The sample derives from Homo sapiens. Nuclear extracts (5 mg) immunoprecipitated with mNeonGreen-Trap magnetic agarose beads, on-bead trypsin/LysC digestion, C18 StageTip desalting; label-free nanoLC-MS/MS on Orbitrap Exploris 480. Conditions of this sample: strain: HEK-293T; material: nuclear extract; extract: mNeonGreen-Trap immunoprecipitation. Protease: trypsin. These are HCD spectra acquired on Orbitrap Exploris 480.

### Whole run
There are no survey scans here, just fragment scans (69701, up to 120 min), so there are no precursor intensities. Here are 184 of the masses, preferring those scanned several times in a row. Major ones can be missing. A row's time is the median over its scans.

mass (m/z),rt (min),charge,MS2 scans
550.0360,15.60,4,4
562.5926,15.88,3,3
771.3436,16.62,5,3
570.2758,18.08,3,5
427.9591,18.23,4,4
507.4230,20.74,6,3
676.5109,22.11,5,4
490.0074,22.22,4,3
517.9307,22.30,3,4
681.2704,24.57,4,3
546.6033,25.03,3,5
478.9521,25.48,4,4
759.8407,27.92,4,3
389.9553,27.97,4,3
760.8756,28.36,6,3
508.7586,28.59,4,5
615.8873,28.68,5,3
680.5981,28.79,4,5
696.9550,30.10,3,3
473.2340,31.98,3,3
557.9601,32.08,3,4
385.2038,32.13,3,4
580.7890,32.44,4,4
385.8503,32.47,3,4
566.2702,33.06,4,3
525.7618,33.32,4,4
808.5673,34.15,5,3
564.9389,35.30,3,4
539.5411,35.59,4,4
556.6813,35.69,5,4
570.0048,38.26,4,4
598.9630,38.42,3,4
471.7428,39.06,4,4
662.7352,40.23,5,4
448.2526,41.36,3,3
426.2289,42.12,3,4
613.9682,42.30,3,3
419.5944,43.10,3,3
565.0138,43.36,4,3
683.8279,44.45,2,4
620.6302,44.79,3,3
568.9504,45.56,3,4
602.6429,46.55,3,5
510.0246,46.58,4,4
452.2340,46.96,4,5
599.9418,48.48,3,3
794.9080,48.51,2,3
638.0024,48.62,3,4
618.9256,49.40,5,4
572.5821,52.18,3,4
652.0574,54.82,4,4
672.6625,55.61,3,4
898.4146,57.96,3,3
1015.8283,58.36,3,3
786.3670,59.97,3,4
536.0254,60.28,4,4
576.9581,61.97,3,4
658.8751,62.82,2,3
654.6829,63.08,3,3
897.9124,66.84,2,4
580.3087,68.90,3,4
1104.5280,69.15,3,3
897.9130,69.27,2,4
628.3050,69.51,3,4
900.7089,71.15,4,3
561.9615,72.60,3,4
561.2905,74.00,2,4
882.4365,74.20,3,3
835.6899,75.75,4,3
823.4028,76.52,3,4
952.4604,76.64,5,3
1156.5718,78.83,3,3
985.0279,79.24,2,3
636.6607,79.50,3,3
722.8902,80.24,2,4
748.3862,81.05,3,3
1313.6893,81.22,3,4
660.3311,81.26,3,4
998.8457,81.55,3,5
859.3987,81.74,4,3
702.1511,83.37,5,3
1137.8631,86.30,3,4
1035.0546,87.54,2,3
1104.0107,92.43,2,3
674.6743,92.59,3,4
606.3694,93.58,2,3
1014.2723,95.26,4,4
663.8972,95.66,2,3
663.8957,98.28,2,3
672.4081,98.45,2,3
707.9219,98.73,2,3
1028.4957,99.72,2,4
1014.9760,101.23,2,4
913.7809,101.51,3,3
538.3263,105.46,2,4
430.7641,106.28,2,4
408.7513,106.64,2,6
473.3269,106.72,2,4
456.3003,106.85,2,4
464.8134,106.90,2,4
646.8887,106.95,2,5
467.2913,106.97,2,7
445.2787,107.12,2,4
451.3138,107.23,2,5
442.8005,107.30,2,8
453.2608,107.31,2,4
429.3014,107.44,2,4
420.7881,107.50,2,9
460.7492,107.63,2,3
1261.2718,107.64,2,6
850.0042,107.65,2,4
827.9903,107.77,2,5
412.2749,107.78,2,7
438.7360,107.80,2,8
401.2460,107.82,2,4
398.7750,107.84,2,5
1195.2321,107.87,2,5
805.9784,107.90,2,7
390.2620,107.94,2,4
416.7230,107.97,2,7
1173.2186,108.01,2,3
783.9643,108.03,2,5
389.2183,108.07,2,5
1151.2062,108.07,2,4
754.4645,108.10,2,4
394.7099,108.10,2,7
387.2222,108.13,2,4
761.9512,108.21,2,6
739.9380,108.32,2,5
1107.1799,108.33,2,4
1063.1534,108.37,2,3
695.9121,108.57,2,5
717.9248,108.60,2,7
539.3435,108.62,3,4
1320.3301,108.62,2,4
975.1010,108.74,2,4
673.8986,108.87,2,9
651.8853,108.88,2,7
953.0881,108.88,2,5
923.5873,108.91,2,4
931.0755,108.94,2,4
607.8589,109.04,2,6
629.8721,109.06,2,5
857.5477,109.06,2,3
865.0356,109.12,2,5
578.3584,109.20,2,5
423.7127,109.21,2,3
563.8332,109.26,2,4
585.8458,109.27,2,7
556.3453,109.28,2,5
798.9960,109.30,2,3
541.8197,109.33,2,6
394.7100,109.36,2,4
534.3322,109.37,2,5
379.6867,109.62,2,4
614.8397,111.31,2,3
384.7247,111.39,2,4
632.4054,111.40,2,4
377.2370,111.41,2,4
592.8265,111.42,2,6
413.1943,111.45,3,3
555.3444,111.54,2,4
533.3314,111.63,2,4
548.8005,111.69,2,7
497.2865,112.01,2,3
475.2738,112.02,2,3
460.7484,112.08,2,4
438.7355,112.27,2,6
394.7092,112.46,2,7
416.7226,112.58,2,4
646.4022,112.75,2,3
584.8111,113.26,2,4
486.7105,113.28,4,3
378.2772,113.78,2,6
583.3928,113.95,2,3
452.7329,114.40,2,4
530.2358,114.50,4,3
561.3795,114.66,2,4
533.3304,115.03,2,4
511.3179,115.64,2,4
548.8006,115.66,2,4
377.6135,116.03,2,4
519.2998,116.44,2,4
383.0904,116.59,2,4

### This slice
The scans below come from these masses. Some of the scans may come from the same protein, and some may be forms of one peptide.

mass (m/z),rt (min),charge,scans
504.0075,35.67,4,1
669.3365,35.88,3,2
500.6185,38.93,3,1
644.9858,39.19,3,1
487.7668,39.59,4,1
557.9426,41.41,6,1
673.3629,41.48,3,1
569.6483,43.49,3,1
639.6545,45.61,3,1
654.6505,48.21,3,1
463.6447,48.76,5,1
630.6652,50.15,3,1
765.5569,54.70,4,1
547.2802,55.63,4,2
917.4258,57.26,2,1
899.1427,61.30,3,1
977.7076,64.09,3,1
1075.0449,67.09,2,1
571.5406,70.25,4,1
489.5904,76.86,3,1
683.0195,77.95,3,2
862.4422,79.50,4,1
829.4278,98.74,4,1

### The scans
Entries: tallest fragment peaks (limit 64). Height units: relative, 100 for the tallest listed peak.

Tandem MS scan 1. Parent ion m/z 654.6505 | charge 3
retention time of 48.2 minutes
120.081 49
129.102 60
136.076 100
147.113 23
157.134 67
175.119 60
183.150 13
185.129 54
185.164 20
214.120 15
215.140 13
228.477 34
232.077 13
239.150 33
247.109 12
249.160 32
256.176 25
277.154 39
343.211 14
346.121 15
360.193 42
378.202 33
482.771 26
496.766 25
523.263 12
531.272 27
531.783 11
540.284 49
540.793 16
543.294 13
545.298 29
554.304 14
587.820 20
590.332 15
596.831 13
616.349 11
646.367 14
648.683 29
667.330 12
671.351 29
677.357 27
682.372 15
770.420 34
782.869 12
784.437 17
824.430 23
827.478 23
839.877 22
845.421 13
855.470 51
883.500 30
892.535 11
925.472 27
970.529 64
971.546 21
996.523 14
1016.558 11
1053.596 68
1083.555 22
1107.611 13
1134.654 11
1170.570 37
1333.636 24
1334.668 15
What each peak is:
120.081,imm F
129.102,y1-H2O
136.076,imm Y
147.113,y1
157.134,a2
185.129,b2
346.121,internal NCQ
590.332,y5
667.330,y12(2+)
677.357,y6
782.869,y14(2+)
824.430,y7
839.877,y15(2+)
925.472,y8
996.523,y9
1083.555,y10
1170.570,y11
1333.636,y12
Likeliest peptide: ALVNCQYSSATFSTGERK [very high]
From: Exosome complex component RRP41 (EXOSC4, Q9NPD3)
Apparently also in the isolation window: DRLALSQAHSLVQAEAPR, 3+, precursor 654.69. Ions: y1 175.119, y3 343.211, y6 671.351, y7 770.420, b7 784.437, b8 855.470, y8 883.500, y9 970.529

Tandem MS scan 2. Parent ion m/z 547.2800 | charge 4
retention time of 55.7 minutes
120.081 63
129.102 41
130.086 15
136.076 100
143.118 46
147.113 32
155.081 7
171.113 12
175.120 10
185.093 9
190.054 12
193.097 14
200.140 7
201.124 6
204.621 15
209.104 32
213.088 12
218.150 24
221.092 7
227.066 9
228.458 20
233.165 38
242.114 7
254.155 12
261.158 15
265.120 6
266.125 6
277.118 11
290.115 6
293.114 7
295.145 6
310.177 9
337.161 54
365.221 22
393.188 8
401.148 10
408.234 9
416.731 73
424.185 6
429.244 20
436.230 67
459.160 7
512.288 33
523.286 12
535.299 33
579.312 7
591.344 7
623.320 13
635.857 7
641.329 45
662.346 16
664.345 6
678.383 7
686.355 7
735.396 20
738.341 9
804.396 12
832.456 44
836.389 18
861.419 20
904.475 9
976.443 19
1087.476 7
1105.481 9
What each peak is:
129.102,y1-H2O
130.086,y1-NH3
143.118,a2
147.113,y1
171.113,b2
261.158,y2
429.244,y4
579.312,y11(2+)
635.857,y12(2+)
Likeliest peptide: GLPDMDSSILIHHNGGIPANK [high]
From: Macoilin (MACO1, Q8N5G2)
Apparently also in the isolation window: AHQVVEDGYEFFAK, 3+, precursor 547.26. Ions: b2 209.104, y2 218.150, b3 337.161, y3 365.221, b4 436.230, y4 512.288, b5 535.299, y5 641.329, b6 664.345, y6 804.396, b8 836.389, y7 861.419, y8 976.443, y9 1105.481

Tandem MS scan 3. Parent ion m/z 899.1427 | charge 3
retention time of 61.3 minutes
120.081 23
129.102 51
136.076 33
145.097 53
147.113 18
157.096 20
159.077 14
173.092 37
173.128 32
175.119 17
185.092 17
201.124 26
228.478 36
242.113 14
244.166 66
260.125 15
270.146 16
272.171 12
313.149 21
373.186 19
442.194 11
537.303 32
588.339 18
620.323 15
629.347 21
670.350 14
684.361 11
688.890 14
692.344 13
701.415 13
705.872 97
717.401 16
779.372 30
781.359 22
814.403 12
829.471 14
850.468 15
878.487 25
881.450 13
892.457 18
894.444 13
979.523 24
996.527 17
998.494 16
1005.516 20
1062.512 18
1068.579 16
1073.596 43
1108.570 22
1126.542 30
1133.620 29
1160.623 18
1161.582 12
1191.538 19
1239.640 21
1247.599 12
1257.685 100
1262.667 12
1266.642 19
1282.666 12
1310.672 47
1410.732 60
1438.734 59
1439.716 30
What each peak is:
120.081,imm F
129.102,y1-H2O
145.097,a2
147.113,y1
157.096,internal PS-CO
159.077,internal AS
173.092,b2
173.128,internal LS-CO
185.092,internal PS
201.124,internal LS
242.113,b3-H2O
244.166,y2
260.125,b3
313.149,b4-H2O
373.186,internal PFQ
442.194,b5-H2O
537.303,y10(2+)
588.339,y6
620.323,b12(2+)
629.347,y12(2+)
684.361,y13-H2O(2+)
701.415,y7
814.403,b8
829.471,y8
894.444,b9-NH3
998.494,b10
1073.596,y10
1126.542,b11
1160.623,y11
1239.640,b12
1257.685,y12
1266.642,b25-NH3(2+)
1310.672,b13
1410.732,a14
1438.734,b14
Likeliest peptide: TASAETPRPSQLAQPSPFQLSASVPK [very high]
From: Signal-induced proliferation-associated 1-like protein 3 (SIPA1L3, O60292)

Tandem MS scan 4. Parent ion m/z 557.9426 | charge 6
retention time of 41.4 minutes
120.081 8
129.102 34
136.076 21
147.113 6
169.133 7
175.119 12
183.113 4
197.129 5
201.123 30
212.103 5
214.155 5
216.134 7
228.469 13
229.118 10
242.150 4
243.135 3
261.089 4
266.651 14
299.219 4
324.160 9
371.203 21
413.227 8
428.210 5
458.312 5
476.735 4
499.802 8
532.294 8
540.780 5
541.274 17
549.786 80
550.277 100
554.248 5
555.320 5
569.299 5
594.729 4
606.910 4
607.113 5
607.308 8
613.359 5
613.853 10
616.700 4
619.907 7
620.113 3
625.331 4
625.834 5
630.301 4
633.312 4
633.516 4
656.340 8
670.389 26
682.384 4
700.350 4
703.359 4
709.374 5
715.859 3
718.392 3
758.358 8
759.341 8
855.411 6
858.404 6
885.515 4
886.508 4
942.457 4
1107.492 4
What each peak is:
175.119,y1
458.312,y4
499.802,y9(2+)
555.320,y5-H2O
670.389,y6
885.515,y8
Likeliest peptide: CTSKSPSTHKDLM(+15.99)ENCIPNNQLSKPDALVR [low]
From: Macoilin (MACO1, Q8N5G2), if the peptide is right

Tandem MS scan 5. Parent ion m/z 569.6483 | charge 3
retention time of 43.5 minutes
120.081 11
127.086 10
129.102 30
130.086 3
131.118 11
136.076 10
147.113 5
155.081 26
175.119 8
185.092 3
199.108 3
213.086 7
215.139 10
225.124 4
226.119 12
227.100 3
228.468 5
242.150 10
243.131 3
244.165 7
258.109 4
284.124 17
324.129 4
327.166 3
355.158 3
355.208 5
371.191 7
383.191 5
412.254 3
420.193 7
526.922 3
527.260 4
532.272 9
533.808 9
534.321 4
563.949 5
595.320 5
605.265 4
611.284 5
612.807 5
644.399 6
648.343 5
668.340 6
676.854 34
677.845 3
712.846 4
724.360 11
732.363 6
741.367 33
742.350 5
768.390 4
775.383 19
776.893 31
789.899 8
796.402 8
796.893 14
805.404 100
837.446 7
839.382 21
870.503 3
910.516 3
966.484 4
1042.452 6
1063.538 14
What each peak is:
129.102,y1-H2O
130.086,y1-NH3
136.076,imm Y
147.113,y1
412.254,b4-H2O
532.272,y8(2+)
595.320,y4
644.399,b6
724.360,y5
837.446,y6
870.503,b8
966.484,y7
1063.538,y8
Likeliest peptide: KLSTTLPEIEYREK [high]
From: Macoilin (MACO1, Q8N5G2)

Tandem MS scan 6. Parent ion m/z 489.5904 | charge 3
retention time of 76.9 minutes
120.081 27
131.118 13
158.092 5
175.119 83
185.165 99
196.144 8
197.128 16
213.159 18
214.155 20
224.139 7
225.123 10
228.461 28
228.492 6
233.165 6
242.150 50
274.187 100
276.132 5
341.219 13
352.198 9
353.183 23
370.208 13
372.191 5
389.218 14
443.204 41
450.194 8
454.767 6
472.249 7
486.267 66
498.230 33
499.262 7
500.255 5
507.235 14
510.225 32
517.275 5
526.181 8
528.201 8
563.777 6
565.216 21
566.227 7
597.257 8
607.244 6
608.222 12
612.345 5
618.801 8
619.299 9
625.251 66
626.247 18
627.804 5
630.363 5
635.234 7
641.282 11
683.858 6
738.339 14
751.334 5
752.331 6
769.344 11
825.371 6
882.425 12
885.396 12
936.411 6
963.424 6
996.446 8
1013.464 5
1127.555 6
What each peak is:
341.219,y3
472.249,y9(2+)
498.230,b10-H2O(2+)
507.235,b10(2+)
563.777,b11(2+)
825.371,b8
996.446,b10-NH3
1013.464,b10
Likeliest peptide: KSHNGAETTSLPPK [moderate]
From: Outer kinetochore KNL1 complex subunit KNL1 (KNL1, Q8NG31), if the peptide is right

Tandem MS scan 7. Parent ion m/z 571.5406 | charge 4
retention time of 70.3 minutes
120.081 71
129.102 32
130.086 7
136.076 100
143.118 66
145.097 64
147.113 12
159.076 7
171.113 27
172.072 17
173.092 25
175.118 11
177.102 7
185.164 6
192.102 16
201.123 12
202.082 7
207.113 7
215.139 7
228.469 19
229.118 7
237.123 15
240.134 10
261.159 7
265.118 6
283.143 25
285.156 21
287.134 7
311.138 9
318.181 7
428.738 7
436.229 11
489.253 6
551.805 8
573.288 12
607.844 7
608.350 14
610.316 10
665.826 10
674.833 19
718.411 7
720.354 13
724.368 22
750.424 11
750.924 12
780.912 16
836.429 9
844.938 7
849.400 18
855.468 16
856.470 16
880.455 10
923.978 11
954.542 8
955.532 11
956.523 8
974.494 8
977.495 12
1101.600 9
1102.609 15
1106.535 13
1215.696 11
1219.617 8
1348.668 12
What each peak is:
120.081,imm F
136.076,imm Y
145.097,a2
159.076,internal SA
173.092,b2
175.118,y1
201.123,internal VE-CO
229.118,internal VE
237.123,internal YT-CO
265.118,internal YT
287.134,internal SAQ
436.229,y3
489.253,y7(2+)
573.288,y4
610.316,y9(2+)
665.826,y10-H2O(2+)
674.833,y10(2+)
720.354,y5
724.368,y11(2+)
780.912,y12(2+)
844.938,y13(2+)
849.400,y6
880.455,y14(2+)
923.978,y15(2+)
974.494,y16(2+)
977.495,y7
1106.535,y8
1219.617,y9
1348.668,y10
Likeliest peptide: TAYTSAQLVELEKEFHFNR [very high]
From: Homeobox protein Hox-B3 (HOXB3, P14651) (or a close relative)
Apparently also in the isolation window: AVFYNSVNGIIFVHDLTNKK, 4+, precursor 570.56. Ions: y1 147.113, b2 171.113, b3 318.181, y6 718.411, y7 855.468, y9 1101.600

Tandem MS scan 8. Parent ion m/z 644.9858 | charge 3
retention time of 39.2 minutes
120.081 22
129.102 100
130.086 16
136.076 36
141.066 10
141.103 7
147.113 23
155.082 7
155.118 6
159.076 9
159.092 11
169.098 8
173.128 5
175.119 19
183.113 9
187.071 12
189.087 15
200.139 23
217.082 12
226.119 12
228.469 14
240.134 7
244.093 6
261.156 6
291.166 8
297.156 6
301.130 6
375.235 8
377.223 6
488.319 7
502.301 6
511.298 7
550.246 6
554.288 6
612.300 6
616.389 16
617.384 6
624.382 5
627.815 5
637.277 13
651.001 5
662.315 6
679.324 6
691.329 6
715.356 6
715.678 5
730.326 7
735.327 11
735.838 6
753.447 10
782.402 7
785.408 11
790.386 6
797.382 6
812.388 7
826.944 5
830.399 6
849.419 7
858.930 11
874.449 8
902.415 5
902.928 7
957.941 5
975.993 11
What each peak is:
129.102,y1-H2O
130.086,y1-NH3
147.113,y1
189.087,a2
217.082,b2
261.156,y2
502.301,y4
627.815,y10-NH3(2+)
785.408,y13(2+)
826.944,y14-CH4SO(2+)
858.930,y14(2+)
Likeliest peptide: SEM(+15.99)GQLRQENELLQNK [high]
From: Macoilin (MACO1, Q8N5G2)

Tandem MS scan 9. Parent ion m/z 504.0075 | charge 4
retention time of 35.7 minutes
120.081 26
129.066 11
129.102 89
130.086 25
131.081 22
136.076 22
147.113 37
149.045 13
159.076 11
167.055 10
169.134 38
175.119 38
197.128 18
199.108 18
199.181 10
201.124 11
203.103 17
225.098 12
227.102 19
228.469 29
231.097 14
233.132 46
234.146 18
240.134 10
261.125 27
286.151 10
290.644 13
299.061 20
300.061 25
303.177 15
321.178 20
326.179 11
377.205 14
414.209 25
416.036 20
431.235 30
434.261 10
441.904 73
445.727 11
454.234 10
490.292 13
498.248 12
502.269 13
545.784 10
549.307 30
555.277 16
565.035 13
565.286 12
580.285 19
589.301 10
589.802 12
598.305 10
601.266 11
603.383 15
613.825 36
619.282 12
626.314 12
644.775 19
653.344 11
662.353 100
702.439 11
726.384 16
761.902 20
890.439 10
What each peak is:
129.102,y1-H2O
130.086,y1-NH3
147.113,y1
197.128,b2-CH4SO
233.132,a2
234.146,y2
261.125,b2
321.178,y3
434.261,y4
441.904,y11(3+)
549.307,y9(2+)
555.277,b6-CH4SO
601.266,b6-H2O
613.825,y10(2+)
619.282,b6
626.314,b7-CH4SO
653.344,y11-H2O(2+)
662.353,y11(2+)
726.384,y13(2+)
761.902,y14(2+)
890.439,b16(2+)
Likeliest peptide: M(+15.99)LTEAGAPELQRHELSSK [very high]
From: ATP-dependent RNA helicase DDX51 (DDX51, Q8N8A6)

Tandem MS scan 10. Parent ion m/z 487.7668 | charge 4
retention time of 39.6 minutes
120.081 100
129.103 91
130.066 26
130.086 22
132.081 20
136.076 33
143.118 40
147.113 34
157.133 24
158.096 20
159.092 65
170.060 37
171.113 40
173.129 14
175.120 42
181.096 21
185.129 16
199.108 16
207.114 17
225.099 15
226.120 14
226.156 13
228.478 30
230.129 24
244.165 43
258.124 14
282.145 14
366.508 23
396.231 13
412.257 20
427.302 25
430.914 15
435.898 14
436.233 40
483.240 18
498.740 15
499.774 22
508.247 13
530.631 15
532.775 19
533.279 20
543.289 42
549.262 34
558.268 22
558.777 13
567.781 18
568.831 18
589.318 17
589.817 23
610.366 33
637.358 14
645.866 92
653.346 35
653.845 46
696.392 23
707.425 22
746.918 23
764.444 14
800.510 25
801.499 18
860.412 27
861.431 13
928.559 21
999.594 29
What each peak is:
129.103,y1-H2O
130.086,y1-NH3
147.113,y1
159.092,imm W
230.129,a2
258.124,b2
430.914,y12(3+)
530.631,y15(3+)
568.831,y10(2+)
637.358,y12-NH3(2+)
645.866,y12(2+)
696.392,y13(2+)
746.918,y14(2+)
928.559,y8
999.594,y9
Likeliest peptide: WATPTTPGHAQSLSRPLK [very high]
From: Signal-induced proliferation-associated 1-like protein 3 (SIPA1L3, O60292)

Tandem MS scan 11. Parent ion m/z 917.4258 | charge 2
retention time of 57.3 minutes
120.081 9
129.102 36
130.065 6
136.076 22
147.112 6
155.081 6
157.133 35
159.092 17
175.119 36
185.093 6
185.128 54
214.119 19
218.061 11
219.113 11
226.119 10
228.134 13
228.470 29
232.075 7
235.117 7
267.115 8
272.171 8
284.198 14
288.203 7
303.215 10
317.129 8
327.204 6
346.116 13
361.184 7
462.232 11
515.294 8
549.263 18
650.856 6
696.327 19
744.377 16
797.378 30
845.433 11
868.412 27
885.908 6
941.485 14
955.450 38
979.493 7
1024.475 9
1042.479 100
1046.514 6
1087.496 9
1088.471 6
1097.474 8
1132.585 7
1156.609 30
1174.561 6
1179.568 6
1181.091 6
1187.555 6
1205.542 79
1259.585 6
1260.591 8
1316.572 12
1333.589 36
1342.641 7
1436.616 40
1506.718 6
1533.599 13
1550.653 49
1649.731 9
Compared with scan 1, the neutral mass is about 128.09 Da lighter. Shared peaks include scan 1's b2. Moved by the same mass: scan 1's y5 to 462.232 (y4 here), y6 to 549.263 (y5 here), y7 to 696.327 (y6 here), y8 to 797.378 (y7 here), y9 to 868.412 (y8 here).
What each peak is:
120.081,imm F
136.076,imm Y
157.133,a2
175.119,y1
185.128,b2
214.119,internal VN
218.061,internal NC
232.075,internal CQ
284.198,b3
317.129,internal VNC
327.204,internal LVN
346.116,internal NCQ
361.184,y3
462.232,y4
549.263,y5
696.327,y6
797.378,y7
868.412,y8
955.450,y9
1024.475,y10-H2O
1042.479,y10
1205.542,y11
1316.572,y12-NH3
1333.589,y12
1436.616,y13
1550.653,y14
1649.731,y15
Likeliest peptide: ALVNCQYSSATFSTGER [very high]
From: Exosome complex component RRP41 (EXOSC4, Q9NPD3)

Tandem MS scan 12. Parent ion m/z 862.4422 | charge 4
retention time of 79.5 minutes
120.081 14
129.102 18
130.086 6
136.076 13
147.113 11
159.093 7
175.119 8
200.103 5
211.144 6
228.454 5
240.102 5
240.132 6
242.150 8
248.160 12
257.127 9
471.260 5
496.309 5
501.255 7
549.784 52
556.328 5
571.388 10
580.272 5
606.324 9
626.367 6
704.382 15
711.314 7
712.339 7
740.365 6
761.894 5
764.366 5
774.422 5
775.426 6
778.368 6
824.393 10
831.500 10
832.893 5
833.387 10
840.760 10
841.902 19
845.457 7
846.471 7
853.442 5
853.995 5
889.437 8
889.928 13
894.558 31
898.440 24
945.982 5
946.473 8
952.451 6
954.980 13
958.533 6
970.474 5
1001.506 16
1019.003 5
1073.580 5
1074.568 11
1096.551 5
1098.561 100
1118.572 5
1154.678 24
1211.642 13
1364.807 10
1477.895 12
What each peak is:
120.081,b2-H2O(2+)
129.102,y1-H2O
130.086,y1-NH3
136.076,imm Y
147.113,y1
200.103,internal QA
211.144,internal LP
240.132,b2-NH3
242.150,internal QL
257.127,internal QQ
501.255,y8(2+)
549.784,y9(2+)
580.272,internal PPEQQ
606.324,y10(2+)
711.314,internal PPEQQM
712.339,b11(2+)
775.426,y6
832.893,b13-H2O(2+)
833.387,b13-NH3(2+)
841.902,b13(2+)
853.442,b7-NH3
889.437,b14-H2O(2+)
889.928,b14-NH3(2+)
898.440,b14(2+)
945.982,b15-H2O(2+)
946.473,b15-NH3(2+)
954.980,b15(2+)
1001.506,y8
1019.003,b16(2+)
1098.561,y9
1118.572,b18(2+)
1211.642,y10
Likeliest peptide: QKEVQKENEFYMQLLQQALPPEQQMLQK [high]
From: Macoilin (MACO1, Q8N5G2)
Apparently also in the isolation window: RFPVAPLIPYPLITK, 2+, precursor 863.03. Ions: y2 248.160, y7 831.500, b8 894.558, b10 1154.678, b12 1364.807, b13 1477.895

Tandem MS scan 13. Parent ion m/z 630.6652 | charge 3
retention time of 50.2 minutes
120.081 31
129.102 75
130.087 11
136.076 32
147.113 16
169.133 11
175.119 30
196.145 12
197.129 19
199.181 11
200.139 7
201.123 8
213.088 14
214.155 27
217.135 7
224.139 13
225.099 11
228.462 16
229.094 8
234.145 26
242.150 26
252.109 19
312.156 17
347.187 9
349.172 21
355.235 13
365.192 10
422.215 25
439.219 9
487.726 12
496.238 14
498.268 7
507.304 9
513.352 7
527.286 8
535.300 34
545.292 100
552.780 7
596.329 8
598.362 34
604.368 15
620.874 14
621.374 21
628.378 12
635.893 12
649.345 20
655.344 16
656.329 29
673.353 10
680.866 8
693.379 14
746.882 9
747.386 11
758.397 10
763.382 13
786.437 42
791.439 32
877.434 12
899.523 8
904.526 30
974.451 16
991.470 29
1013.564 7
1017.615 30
What each peak is:
129.102,y1-H2O
130.087,y1-NH3
147.113,y1
169.133,internal PV-CO
197.129,internal PV
214.155,internal LQ-CO
229.094,internal NN
234.145,y2
242.150,internal LQ
252.109,b2
312.156,internal PVD
347.187,b3-H2O
349.172,y3
355.235,internal ILQ
365.192,b3
422.215,b4
439.219,b8(2+)
487.726,b9-NH3(2+)
496.238,b9(2+)
507.304,a5
527.286,y5-H2O
535.300,b5
545.292,y5
552.780,b10(2+)
649.345,b6
655.344,y6-H2O
656.329,y6-NH3
673.353,y6
763.382,b7
786.437,y7
877.434,b8
899.523,y8
974.451,b9-NH3
991.470,b9
1013.564,y9
Likeliest peptide: HNLGINNNNILQPVDSK [very high]
From: Macoilin (MACO1, Q8N5G2)

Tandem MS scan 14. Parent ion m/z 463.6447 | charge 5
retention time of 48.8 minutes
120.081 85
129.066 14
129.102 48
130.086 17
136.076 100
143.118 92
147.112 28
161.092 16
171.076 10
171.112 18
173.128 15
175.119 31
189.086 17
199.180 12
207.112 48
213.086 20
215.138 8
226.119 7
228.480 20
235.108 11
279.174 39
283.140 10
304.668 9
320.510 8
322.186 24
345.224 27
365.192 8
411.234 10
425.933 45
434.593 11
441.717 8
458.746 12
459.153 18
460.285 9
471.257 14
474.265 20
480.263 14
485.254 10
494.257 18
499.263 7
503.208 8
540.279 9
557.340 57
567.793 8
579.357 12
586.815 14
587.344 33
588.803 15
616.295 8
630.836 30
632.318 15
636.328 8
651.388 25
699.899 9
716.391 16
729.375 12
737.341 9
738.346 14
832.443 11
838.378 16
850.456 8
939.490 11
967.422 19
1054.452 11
Compared with scan 2, this peptide measures about 128.10 Da heavier. The peaks in common include scan 2's b2 and y1. Shifted by that mass, divided by the ion's charge: that scan's y4 to 557.340 (y5 here), y12(2+) to 699.899 (y13(2+) here).
What each peak is:
129.102,y1-H2O
130.086,y1-NH3
143.118,a2
147.112,y1
171.112,b2
279.174,y5(2+)
283.140,internal PAN
411.234,internal PANK
459.153,internal PDMD
460.285,y4
557.340,y5
586.815,y11(2+)
699.899,y13(2+)
Likeliest peptide: GLPDMDSSILIHHNGGIPANKK [high]
From: Macoilin (MACO1, Q8N5G2)
Apparently also in the isolation window: DRQVHLTHFELEGLR, 4+, precursor 463.25. Ions: y1 175.119, y3 345.224, y4 474.265, b4 499.263, y6 716.391

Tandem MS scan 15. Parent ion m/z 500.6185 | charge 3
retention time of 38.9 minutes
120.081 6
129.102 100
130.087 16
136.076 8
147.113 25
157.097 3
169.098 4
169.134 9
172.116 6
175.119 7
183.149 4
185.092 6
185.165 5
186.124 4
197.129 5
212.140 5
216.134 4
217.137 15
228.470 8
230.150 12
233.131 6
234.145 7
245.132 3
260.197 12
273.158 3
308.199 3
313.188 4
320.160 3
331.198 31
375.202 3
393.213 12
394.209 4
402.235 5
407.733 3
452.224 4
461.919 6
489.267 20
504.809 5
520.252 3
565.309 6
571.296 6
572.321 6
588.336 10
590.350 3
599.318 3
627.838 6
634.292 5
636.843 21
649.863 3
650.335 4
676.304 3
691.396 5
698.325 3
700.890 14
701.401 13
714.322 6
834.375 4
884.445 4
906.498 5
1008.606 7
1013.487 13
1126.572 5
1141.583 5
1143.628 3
What each peak is:
129.102,y1-H2O
130.087,y1-NH3
147.113,y1
260.197,y2
572.321,y9(2+)
627.838,y10-H2O(2+)
636.843,y10(2+)
700.890,y11(2+)
1143.628,y9
Likeliest peptide: VKEDQIRELELK [high]
From: Macoilin (MACO1, Q8N5G2)
Apparently also in the isolation window: TKYPTQSGKPPLLVSAPSK, 4+, precursor 500.54. Ions: b2 230.150, y2 234.145, y3 331.198, b3 393.213, y4 402.235, y5 489.267, y6 588.336, y10 1008.606

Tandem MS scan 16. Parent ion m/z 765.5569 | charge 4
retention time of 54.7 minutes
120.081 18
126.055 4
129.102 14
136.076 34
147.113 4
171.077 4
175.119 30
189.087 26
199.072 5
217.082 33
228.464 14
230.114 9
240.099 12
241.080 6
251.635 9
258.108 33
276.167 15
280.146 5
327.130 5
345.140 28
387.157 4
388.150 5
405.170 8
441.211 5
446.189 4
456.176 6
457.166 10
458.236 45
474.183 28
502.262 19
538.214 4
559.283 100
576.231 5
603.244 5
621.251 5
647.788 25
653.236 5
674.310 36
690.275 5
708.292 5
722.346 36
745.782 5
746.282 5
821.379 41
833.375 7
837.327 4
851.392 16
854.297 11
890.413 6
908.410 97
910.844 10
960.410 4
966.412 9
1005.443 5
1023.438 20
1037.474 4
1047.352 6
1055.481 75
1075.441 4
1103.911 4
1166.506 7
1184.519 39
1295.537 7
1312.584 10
What each peak is:
136.076,imm Y
175.119,y1
251.635,y4(2+)
276.167,y2
280.146,y5(2+)
502.262,y4
538.214,b10(2+)
559.283,y5
653.236,b12(2+)
722.346,y6
745.782,b14(2+)
746.282,b14(2+) iso1
833.375,y7-H2O
851.392,y7
910.844,b17(2+)
966.412,y8
1023.438,y9
Likeliest peptide: KDKDDDGGEDDDANCNLICGDEYGPETR [high]
From: ATP-dependent RNA helicase A (DHX9, Q08211)
Apparently also in the isolation window: SEQEFSFDTPADR, 2+, precursor 764.83. Ions: b2 217.082, b3 345.140, y4 458.236, b4 474.183, b5 621.251, y6 674.310, y7 821.379, y8 908.410, y9 1055.481, y10 1184.519, y11 1312.584

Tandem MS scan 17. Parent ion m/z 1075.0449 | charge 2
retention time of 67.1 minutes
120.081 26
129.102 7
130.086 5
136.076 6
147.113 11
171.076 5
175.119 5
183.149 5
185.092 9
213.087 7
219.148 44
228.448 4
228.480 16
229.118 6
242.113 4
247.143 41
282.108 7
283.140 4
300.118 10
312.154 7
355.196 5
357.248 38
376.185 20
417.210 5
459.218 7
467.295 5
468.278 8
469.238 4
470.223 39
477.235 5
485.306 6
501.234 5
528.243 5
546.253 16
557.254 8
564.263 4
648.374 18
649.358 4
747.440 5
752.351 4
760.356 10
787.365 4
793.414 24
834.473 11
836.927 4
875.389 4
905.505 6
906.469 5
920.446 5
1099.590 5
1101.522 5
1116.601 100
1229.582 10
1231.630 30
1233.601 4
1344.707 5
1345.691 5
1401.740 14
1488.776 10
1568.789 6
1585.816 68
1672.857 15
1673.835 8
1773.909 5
What each peak is:
120.081,imm F
129.102,y1-H2O
130.086,y1-NH3
136.076,imm Y
147.113,y1
185.092,internal SP
213.087,internal DP
219.148,a2
229.118,internal VE
242.113,internal PSG
247.143,b2
283.140,internal PNA
355.196,internal PSGL
357.248,y3
376.185,b3
459.218,b4-H2O
467.295,y4-H2O
468.278,y4-NH3
469.238,internal PNASV
470.223,internal PSGLD
477.235,b4
485.306,y4
546.253,b5-H2O
564.263,b5
648.374,y5
747.440,y6
787.365,b8-H2O
793.414,y15(2+)
834.473,y7
836.927,y16(2+)
905.505,y8
1099.590,y10-NH3
1116.601,y10
1231.630,y11
1344.707,y12
1401.740,y13
1488.776,y14
1568.789,y15-NH3
1585.816,y15
1672.857,y16
1773.909,y17
Likeliest peptide: FVETSPSGLDPNASVYQPLK [very high]
From: Macoilin (MACO1, Q8N5G2)

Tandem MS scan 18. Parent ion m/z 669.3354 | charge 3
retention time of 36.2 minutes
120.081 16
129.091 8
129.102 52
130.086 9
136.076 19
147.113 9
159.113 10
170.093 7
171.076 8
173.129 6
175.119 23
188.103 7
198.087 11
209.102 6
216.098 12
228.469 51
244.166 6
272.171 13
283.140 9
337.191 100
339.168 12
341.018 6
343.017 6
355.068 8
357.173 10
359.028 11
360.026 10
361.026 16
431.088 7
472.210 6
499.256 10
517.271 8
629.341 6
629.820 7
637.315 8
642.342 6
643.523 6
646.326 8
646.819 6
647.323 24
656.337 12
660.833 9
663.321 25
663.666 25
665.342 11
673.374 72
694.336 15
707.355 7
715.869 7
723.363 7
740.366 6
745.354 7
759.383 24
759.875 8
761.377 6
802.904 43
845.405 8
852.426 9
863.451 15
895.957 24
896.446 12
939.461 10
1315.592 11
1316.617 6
What each peak is:
175.119,y1
188.103,a2
198.087,b2-H2O
216.098,b2
337.191,y6(2+)
472.210,b5-NH3
629.820,y12(2+)
656.337,y6-NH3
663.321,precursor-H2O(3+)
663.666,precursor-NH3(3+)
665.342,y13(2+)
673.374,y6
707.355,y14-NH3(2+)
715.869,y14(2+)
759.383,y15(2+)
802.904,y16(2+)
852.426,y17(2+)
895.957,y18(2+)
939.461,y19(2+)
1315.592,b14-H2O
1316.617,b14-NH3
Likeliest peptide: QSSVSSTASVNLGDPGSTRR [very high]
From: Erbin (ERBIN, Q96RT1)

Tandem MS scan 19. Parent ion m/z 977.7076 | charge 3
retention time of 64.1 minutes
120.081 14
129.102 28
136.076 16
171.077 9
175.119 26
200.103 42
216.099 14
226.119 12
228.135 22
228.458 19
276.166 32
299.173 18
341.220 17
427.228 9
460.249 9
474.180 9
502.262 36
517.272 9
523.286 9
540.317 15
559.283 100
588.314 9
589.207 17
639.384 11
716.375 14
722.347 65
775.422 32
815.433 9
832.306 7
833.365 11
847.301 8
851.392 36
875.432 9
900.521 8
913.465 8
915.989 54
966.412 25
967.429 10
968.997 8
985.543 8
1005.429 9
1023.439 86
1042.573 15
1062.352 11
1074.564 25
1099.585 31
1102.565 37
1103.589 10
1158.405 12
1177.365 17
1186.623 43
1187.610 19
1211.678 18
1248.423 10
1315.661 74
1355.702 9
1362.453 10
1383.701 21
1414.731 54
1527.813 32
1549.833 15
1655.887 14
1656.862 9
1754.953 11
Against scan 16, the neutral mass is about 128.10 Da lighter. Shared peaks include that scan's y1, y2, y4, y5, y6, y7, y8 and y9.
What each peak is:
136.076,imm Y
171.077,b3-H2O(2+)
175.119,y1
226.119,b2-H2O
276.166,y2
341.220,internal NLI
474.180,b4
502.262,y4
559.283,y5
589.207,b5
722.347,y6
832.306,b8
833.365,y7-H2O
851.392,y7
966.412,y8
1005.429,y9-H2O
1023.439,y9
1062.352,b10
1177.365,b11
1248.423,b12
1362.453,b13
Likeliest peptide: DKDDDGGEDDDANCNLICGDEYGPETR [very high]
From: ATP-dependent RNA helicase A (DHX9, Q08211)
Apparently also in the isolation window: LRPQSAQSSFPPSPGPSPDVQLATLAQR, 3+, precursor 978.18. Ions: y8 900.521, b10 1102.565, y11 1211.678, b13 1383.701, y15 1549.833

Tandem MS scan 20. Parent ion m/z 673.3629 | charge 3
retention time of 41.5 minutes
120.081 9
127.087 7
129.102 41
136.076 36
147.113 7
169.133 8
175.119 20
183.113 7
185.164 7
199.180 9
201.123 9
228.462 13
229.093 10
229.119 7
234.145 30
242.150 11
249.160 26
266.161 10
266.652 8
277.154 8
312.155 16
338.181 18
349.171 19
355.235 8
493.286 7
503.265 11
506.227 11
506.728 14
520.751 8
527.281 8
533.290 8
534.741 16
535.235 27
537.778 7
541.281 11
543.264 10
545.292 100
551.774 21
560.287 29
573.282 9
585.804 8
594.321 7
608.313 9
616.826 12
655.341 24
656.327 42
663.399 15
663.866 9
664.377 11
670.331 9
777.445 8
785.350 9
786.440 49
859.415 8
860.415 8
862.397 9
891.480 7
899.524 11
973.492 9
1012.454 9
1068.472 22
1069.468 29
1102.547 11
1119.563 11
Compared with scan 13, the neutral mass is about 128.09 Da heavier. Recurring here: that scan's y1, y2, y3, y5, y7 and y8. Shifted by that mass, divided by the ion's charge: that scan's b3 to 493.286 (b4 here), b5 to 663.399 (b6 here), b6 to 777.445 (b7 here), b7 to 891.480 (b8 here), b8(2+) to 503.265 (b9(2+) here).
What each peak is:
129.102,y1-H2O
147.113,y1
229.093,internal NN
234.145,y2
242.150,internal LQ
266.161,b2
266.652,b5-H2O(2+)
312.155,internal PVD
349.171,y3
355.235,internal ILQ
493.286,b4
503.265,b9(2+)
527.281,y5-H2O
533.290,b5-NH3
545.292,y5
551.774,b10-NH3(2+)
560.287,b10(2+)
608.313,b11-NH3(2+)
616.826,b11(2+)
655.341,y6-H2O
656.327,y6-NH3
663.399,b6
777.445,b7
786.440,y7
891.480,b8
899.524,y8
1102.547,b10-NH3
1119.563,b10
Likeliest peptide: KHNLGINNNNILQPVDSK [very high]
From: Macoilin (MACO1, Q8N5G2)

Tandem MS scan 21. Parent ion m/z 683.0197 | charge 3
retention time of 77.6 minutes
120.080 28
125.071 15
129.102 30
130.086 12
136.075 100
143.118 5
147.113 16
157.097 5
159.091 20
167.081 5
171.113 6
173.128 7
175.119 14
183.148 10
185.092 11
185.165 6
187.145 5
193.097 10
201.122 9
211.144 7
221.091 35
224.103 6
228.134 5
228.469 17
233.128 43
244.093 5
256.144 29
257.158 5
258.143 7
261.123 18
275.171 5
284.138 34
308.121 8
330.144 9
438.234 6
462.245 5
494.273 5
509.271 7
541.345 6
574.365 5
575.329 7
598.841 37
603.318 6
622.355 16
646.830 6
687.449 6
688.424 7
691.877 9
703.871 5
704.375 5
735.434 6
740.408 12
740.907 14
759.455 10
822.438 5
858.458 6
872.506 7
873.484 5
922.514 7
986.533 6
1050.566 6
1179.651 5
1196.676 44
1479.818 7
What each peak is:
129.102,y1-H2O
130.086,y1-NH3
136.075,imm Y
147.113,y1
157.097,internal SP-CO
159.091,imm W
167.081,internal SP-H2O
183.148,internal PL-CO
185.092,internal SP
193.097,a2
211.144,internal PL
221.091,b2
228.134,internal LN
233.128,internal PY-CO
256.144,internal PW-CO
257.158,y2-H2O
258.143,y2-NH3
261.123,internal PY
275.171,y2
284.138,internal PW
308.121,b3
438.234,y3
462.245,internal PLNH
494.273,internal PWPL
509.271,y4
575.329,internal PLNHI
598.841,y10(2+)
622.355,y5
691.877,y11(2+)
735.434,y6
740.408,y12(2+)
740.907,y12(2+) iso1
986.533,y8
1179.651,y10-NH3
1196.676,y10
1479.818,y12
Likeliest peptide: YGSPYPWPLNHILAYQK [very high]
From: Metaxin-2 (MTX2, O75431)

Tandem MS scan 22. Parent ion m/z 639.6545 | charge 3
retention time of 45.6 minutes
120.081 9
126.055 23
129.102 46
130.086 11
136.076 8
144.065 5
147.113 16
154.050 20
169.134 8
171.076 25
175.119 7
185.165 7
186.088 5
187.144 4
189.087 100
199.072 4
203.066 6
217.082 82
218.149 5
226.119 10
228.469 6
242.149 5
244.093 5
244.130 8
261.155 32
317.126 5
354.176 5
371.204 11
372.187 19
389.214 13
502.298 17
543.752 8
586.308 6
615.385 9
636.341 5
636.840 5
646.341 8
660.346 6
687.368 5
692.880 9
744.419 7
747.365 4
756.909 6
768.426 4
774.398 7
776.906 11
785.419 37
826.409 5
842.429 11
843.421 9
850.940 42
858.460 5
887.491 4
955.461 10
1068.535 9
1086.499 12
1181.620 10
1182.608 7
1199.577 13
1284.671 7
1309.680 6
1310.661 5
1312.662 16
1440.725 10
Relative to scan 8, the neutral mass is about 15.99 Da lighter. Recurring here: scan 8's b2, y1, y2, y4 and y13(2+). Moved by the same mass, divided by the ion's charge: scan 8's y14(2+) to 850.940.
What each peak is:
129.102,y1-H2O
130.086,y1-NH3
147.113,y1
186.088,internal GQ
189.087,a2
199.072,b2-H2O
217.082,b2
242.149,internal QL
244.093,internal EN
244.130,y2-NH3
261.155,y2
317.126,internal MGQ
371.204,y3-H2O
372.187,y3-NH3
389.214,y3
502.298,y4
615.385,y5
636.341,y10(2+)
636.840,y10(2+) iso1
692.880,y11(2+)
744.419,y6
756.909,y12(2+)
776.906,y13-NH3(2+)
785.419,y13(2+)
842.429,y14-NH3(2+)
850.940,y14(2+)
858.460,y7
Likeliest peptide: SEMGQLRQENELLQNK [very high]
From: Macoilin (MACO1, Q8N5G2)

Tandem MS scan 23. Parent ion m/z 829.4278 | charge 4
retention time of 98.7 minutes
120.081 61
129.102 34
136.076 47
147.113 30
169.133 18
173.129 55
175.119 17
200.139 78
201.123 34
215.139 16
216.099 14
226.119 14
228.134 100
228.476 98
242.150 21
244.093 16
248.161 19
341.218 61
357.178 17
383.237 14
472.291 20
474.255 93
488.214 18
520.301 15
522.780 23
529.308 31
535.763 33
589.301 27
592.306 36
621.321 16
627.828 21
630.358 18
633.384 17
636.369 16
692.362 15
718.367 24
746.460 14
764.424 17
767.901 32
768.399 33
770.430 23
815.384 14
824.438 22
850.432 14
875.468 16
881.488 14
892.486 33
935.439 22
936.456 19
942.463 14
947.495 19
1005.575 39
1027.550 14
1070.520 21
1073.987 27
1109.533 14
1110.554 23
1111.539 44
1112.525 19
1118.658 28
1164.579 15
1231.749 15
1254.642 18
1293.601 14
What each peak is:
120.081,imm F
129.102,y1-H2O
147.113,y1
589.301,y5
718.367,b13(2+)
767.901,b14(2+)
768.399,b14(2+) iso1
824.438,b15(2+)
1111.539,y9
Likeliest peptide: NHELSGLNKEELAVLLLQSDPFFMPEICK [low]
From: Zinc finger CCCH-type antiviral protein 1 (ZC3HAV1, Q7Z2W4), if the peptide is right

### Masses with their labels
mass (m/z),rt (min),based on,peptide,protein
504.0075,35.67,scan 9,M(+15.99)LTEAGAPELQRHELSSK,DDX51
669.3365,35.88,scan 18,QSSVSSTASVNLGDPGSTRR,ERBIN
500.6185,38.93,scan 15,VKEDQIRELELK,MACO1
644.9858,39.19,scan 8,SEM(+15.99)GQLRQENELLQNK,MACO1
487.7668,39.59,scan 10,WATPTTPGHAQSLSRPLK,SIPA1L3
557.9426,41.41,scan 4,CTSKSPSTHKDLM(+15.99)ENCIPNNQLSKPDALVR (uncertain),"MACO1, if the peptide is right"
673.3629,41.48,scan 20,KHNLGINNNNILQPVDSK,MACO1
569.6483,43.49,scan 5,KLSTTLPEIEYREK,MACO1
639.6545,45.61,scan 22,SEMGQLRQENELLQNK,MACO1
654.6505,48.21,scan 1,ALVNCQYSSATFSTGERK,EXOSC4
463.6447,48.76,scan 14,GLPDMDSSILIHHNGGIPANKK,MACO1
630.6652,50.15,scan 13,HNLGINNNNILQPVDSK,MACO1
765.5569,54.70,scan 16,KDKDDDGGEDDDANCNLICGDEYGPETR,DHX9
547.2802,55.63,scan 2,GLPDMDSSILIHHNGGIPANK,MACO1
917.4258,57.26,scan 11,ALVNCQYSSATFSTGER,EXOSC4
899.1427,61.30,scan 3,TASAETPRPSQLAQPSPFQLSASVPK,SIPA1L3
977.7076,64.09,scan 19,DKDDDGGEDDDANCNLICGDEYGPETR,DHX9
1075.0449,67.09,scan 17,FVETSPSGLDPNASVYQPLK,MACO1
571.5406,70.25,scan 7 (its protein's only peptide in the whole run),TAYTSAQLVELEKEFHFNR,HOXB3 (or a close relative) (rests on one peptide)
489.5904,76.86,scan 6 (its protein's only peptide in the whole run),KSHNGAETTSLPPK (uncertain),"KNL1, if the peptide is right (rests on one peptide)"
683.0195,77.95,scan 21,YGSPYPWPLNHILAYQK,MTX2
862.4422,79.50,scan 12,QKEVQKENEFYMQLLQQALPPEQQMLQK,MACO1
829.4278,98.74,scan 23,NHELSGLNKEELAVLLLQSDPFFMPEICK (uncertain),"ZC3HAV1, if the peptide is right"

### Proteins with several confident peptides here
- Scans 1 and 11: 2 peptides of Exosome complex component RRP41 (EXOSC4, Q9NPD3). These scans cover residues 70-87 of its 245 residues.
- Scans 2, 5, 8, 12, 13, 14, 15, 17, 20 and 22: 9 peptides of Macoilin (MACO1, Q8N5G2). These scans cover residues 183-210, 221-255, 265-282, 423-438, 526-537 and 644-663 of its 664 residues. Scan 4 may belong here too.
- Scans 3 and 10: 2 peptides of Signal-induced proliferation-associated 1-like protein 3 (SIPA1L3, O60292). These scans cover residues 1098-1115 and 1418-1443 of its 1781 residues.
- Scans 16 and 19: 2 peptides of ATP-dependent RNA helicase A (DHX9, Q08211). These scans cover residues 594-621 of its 1270 residues.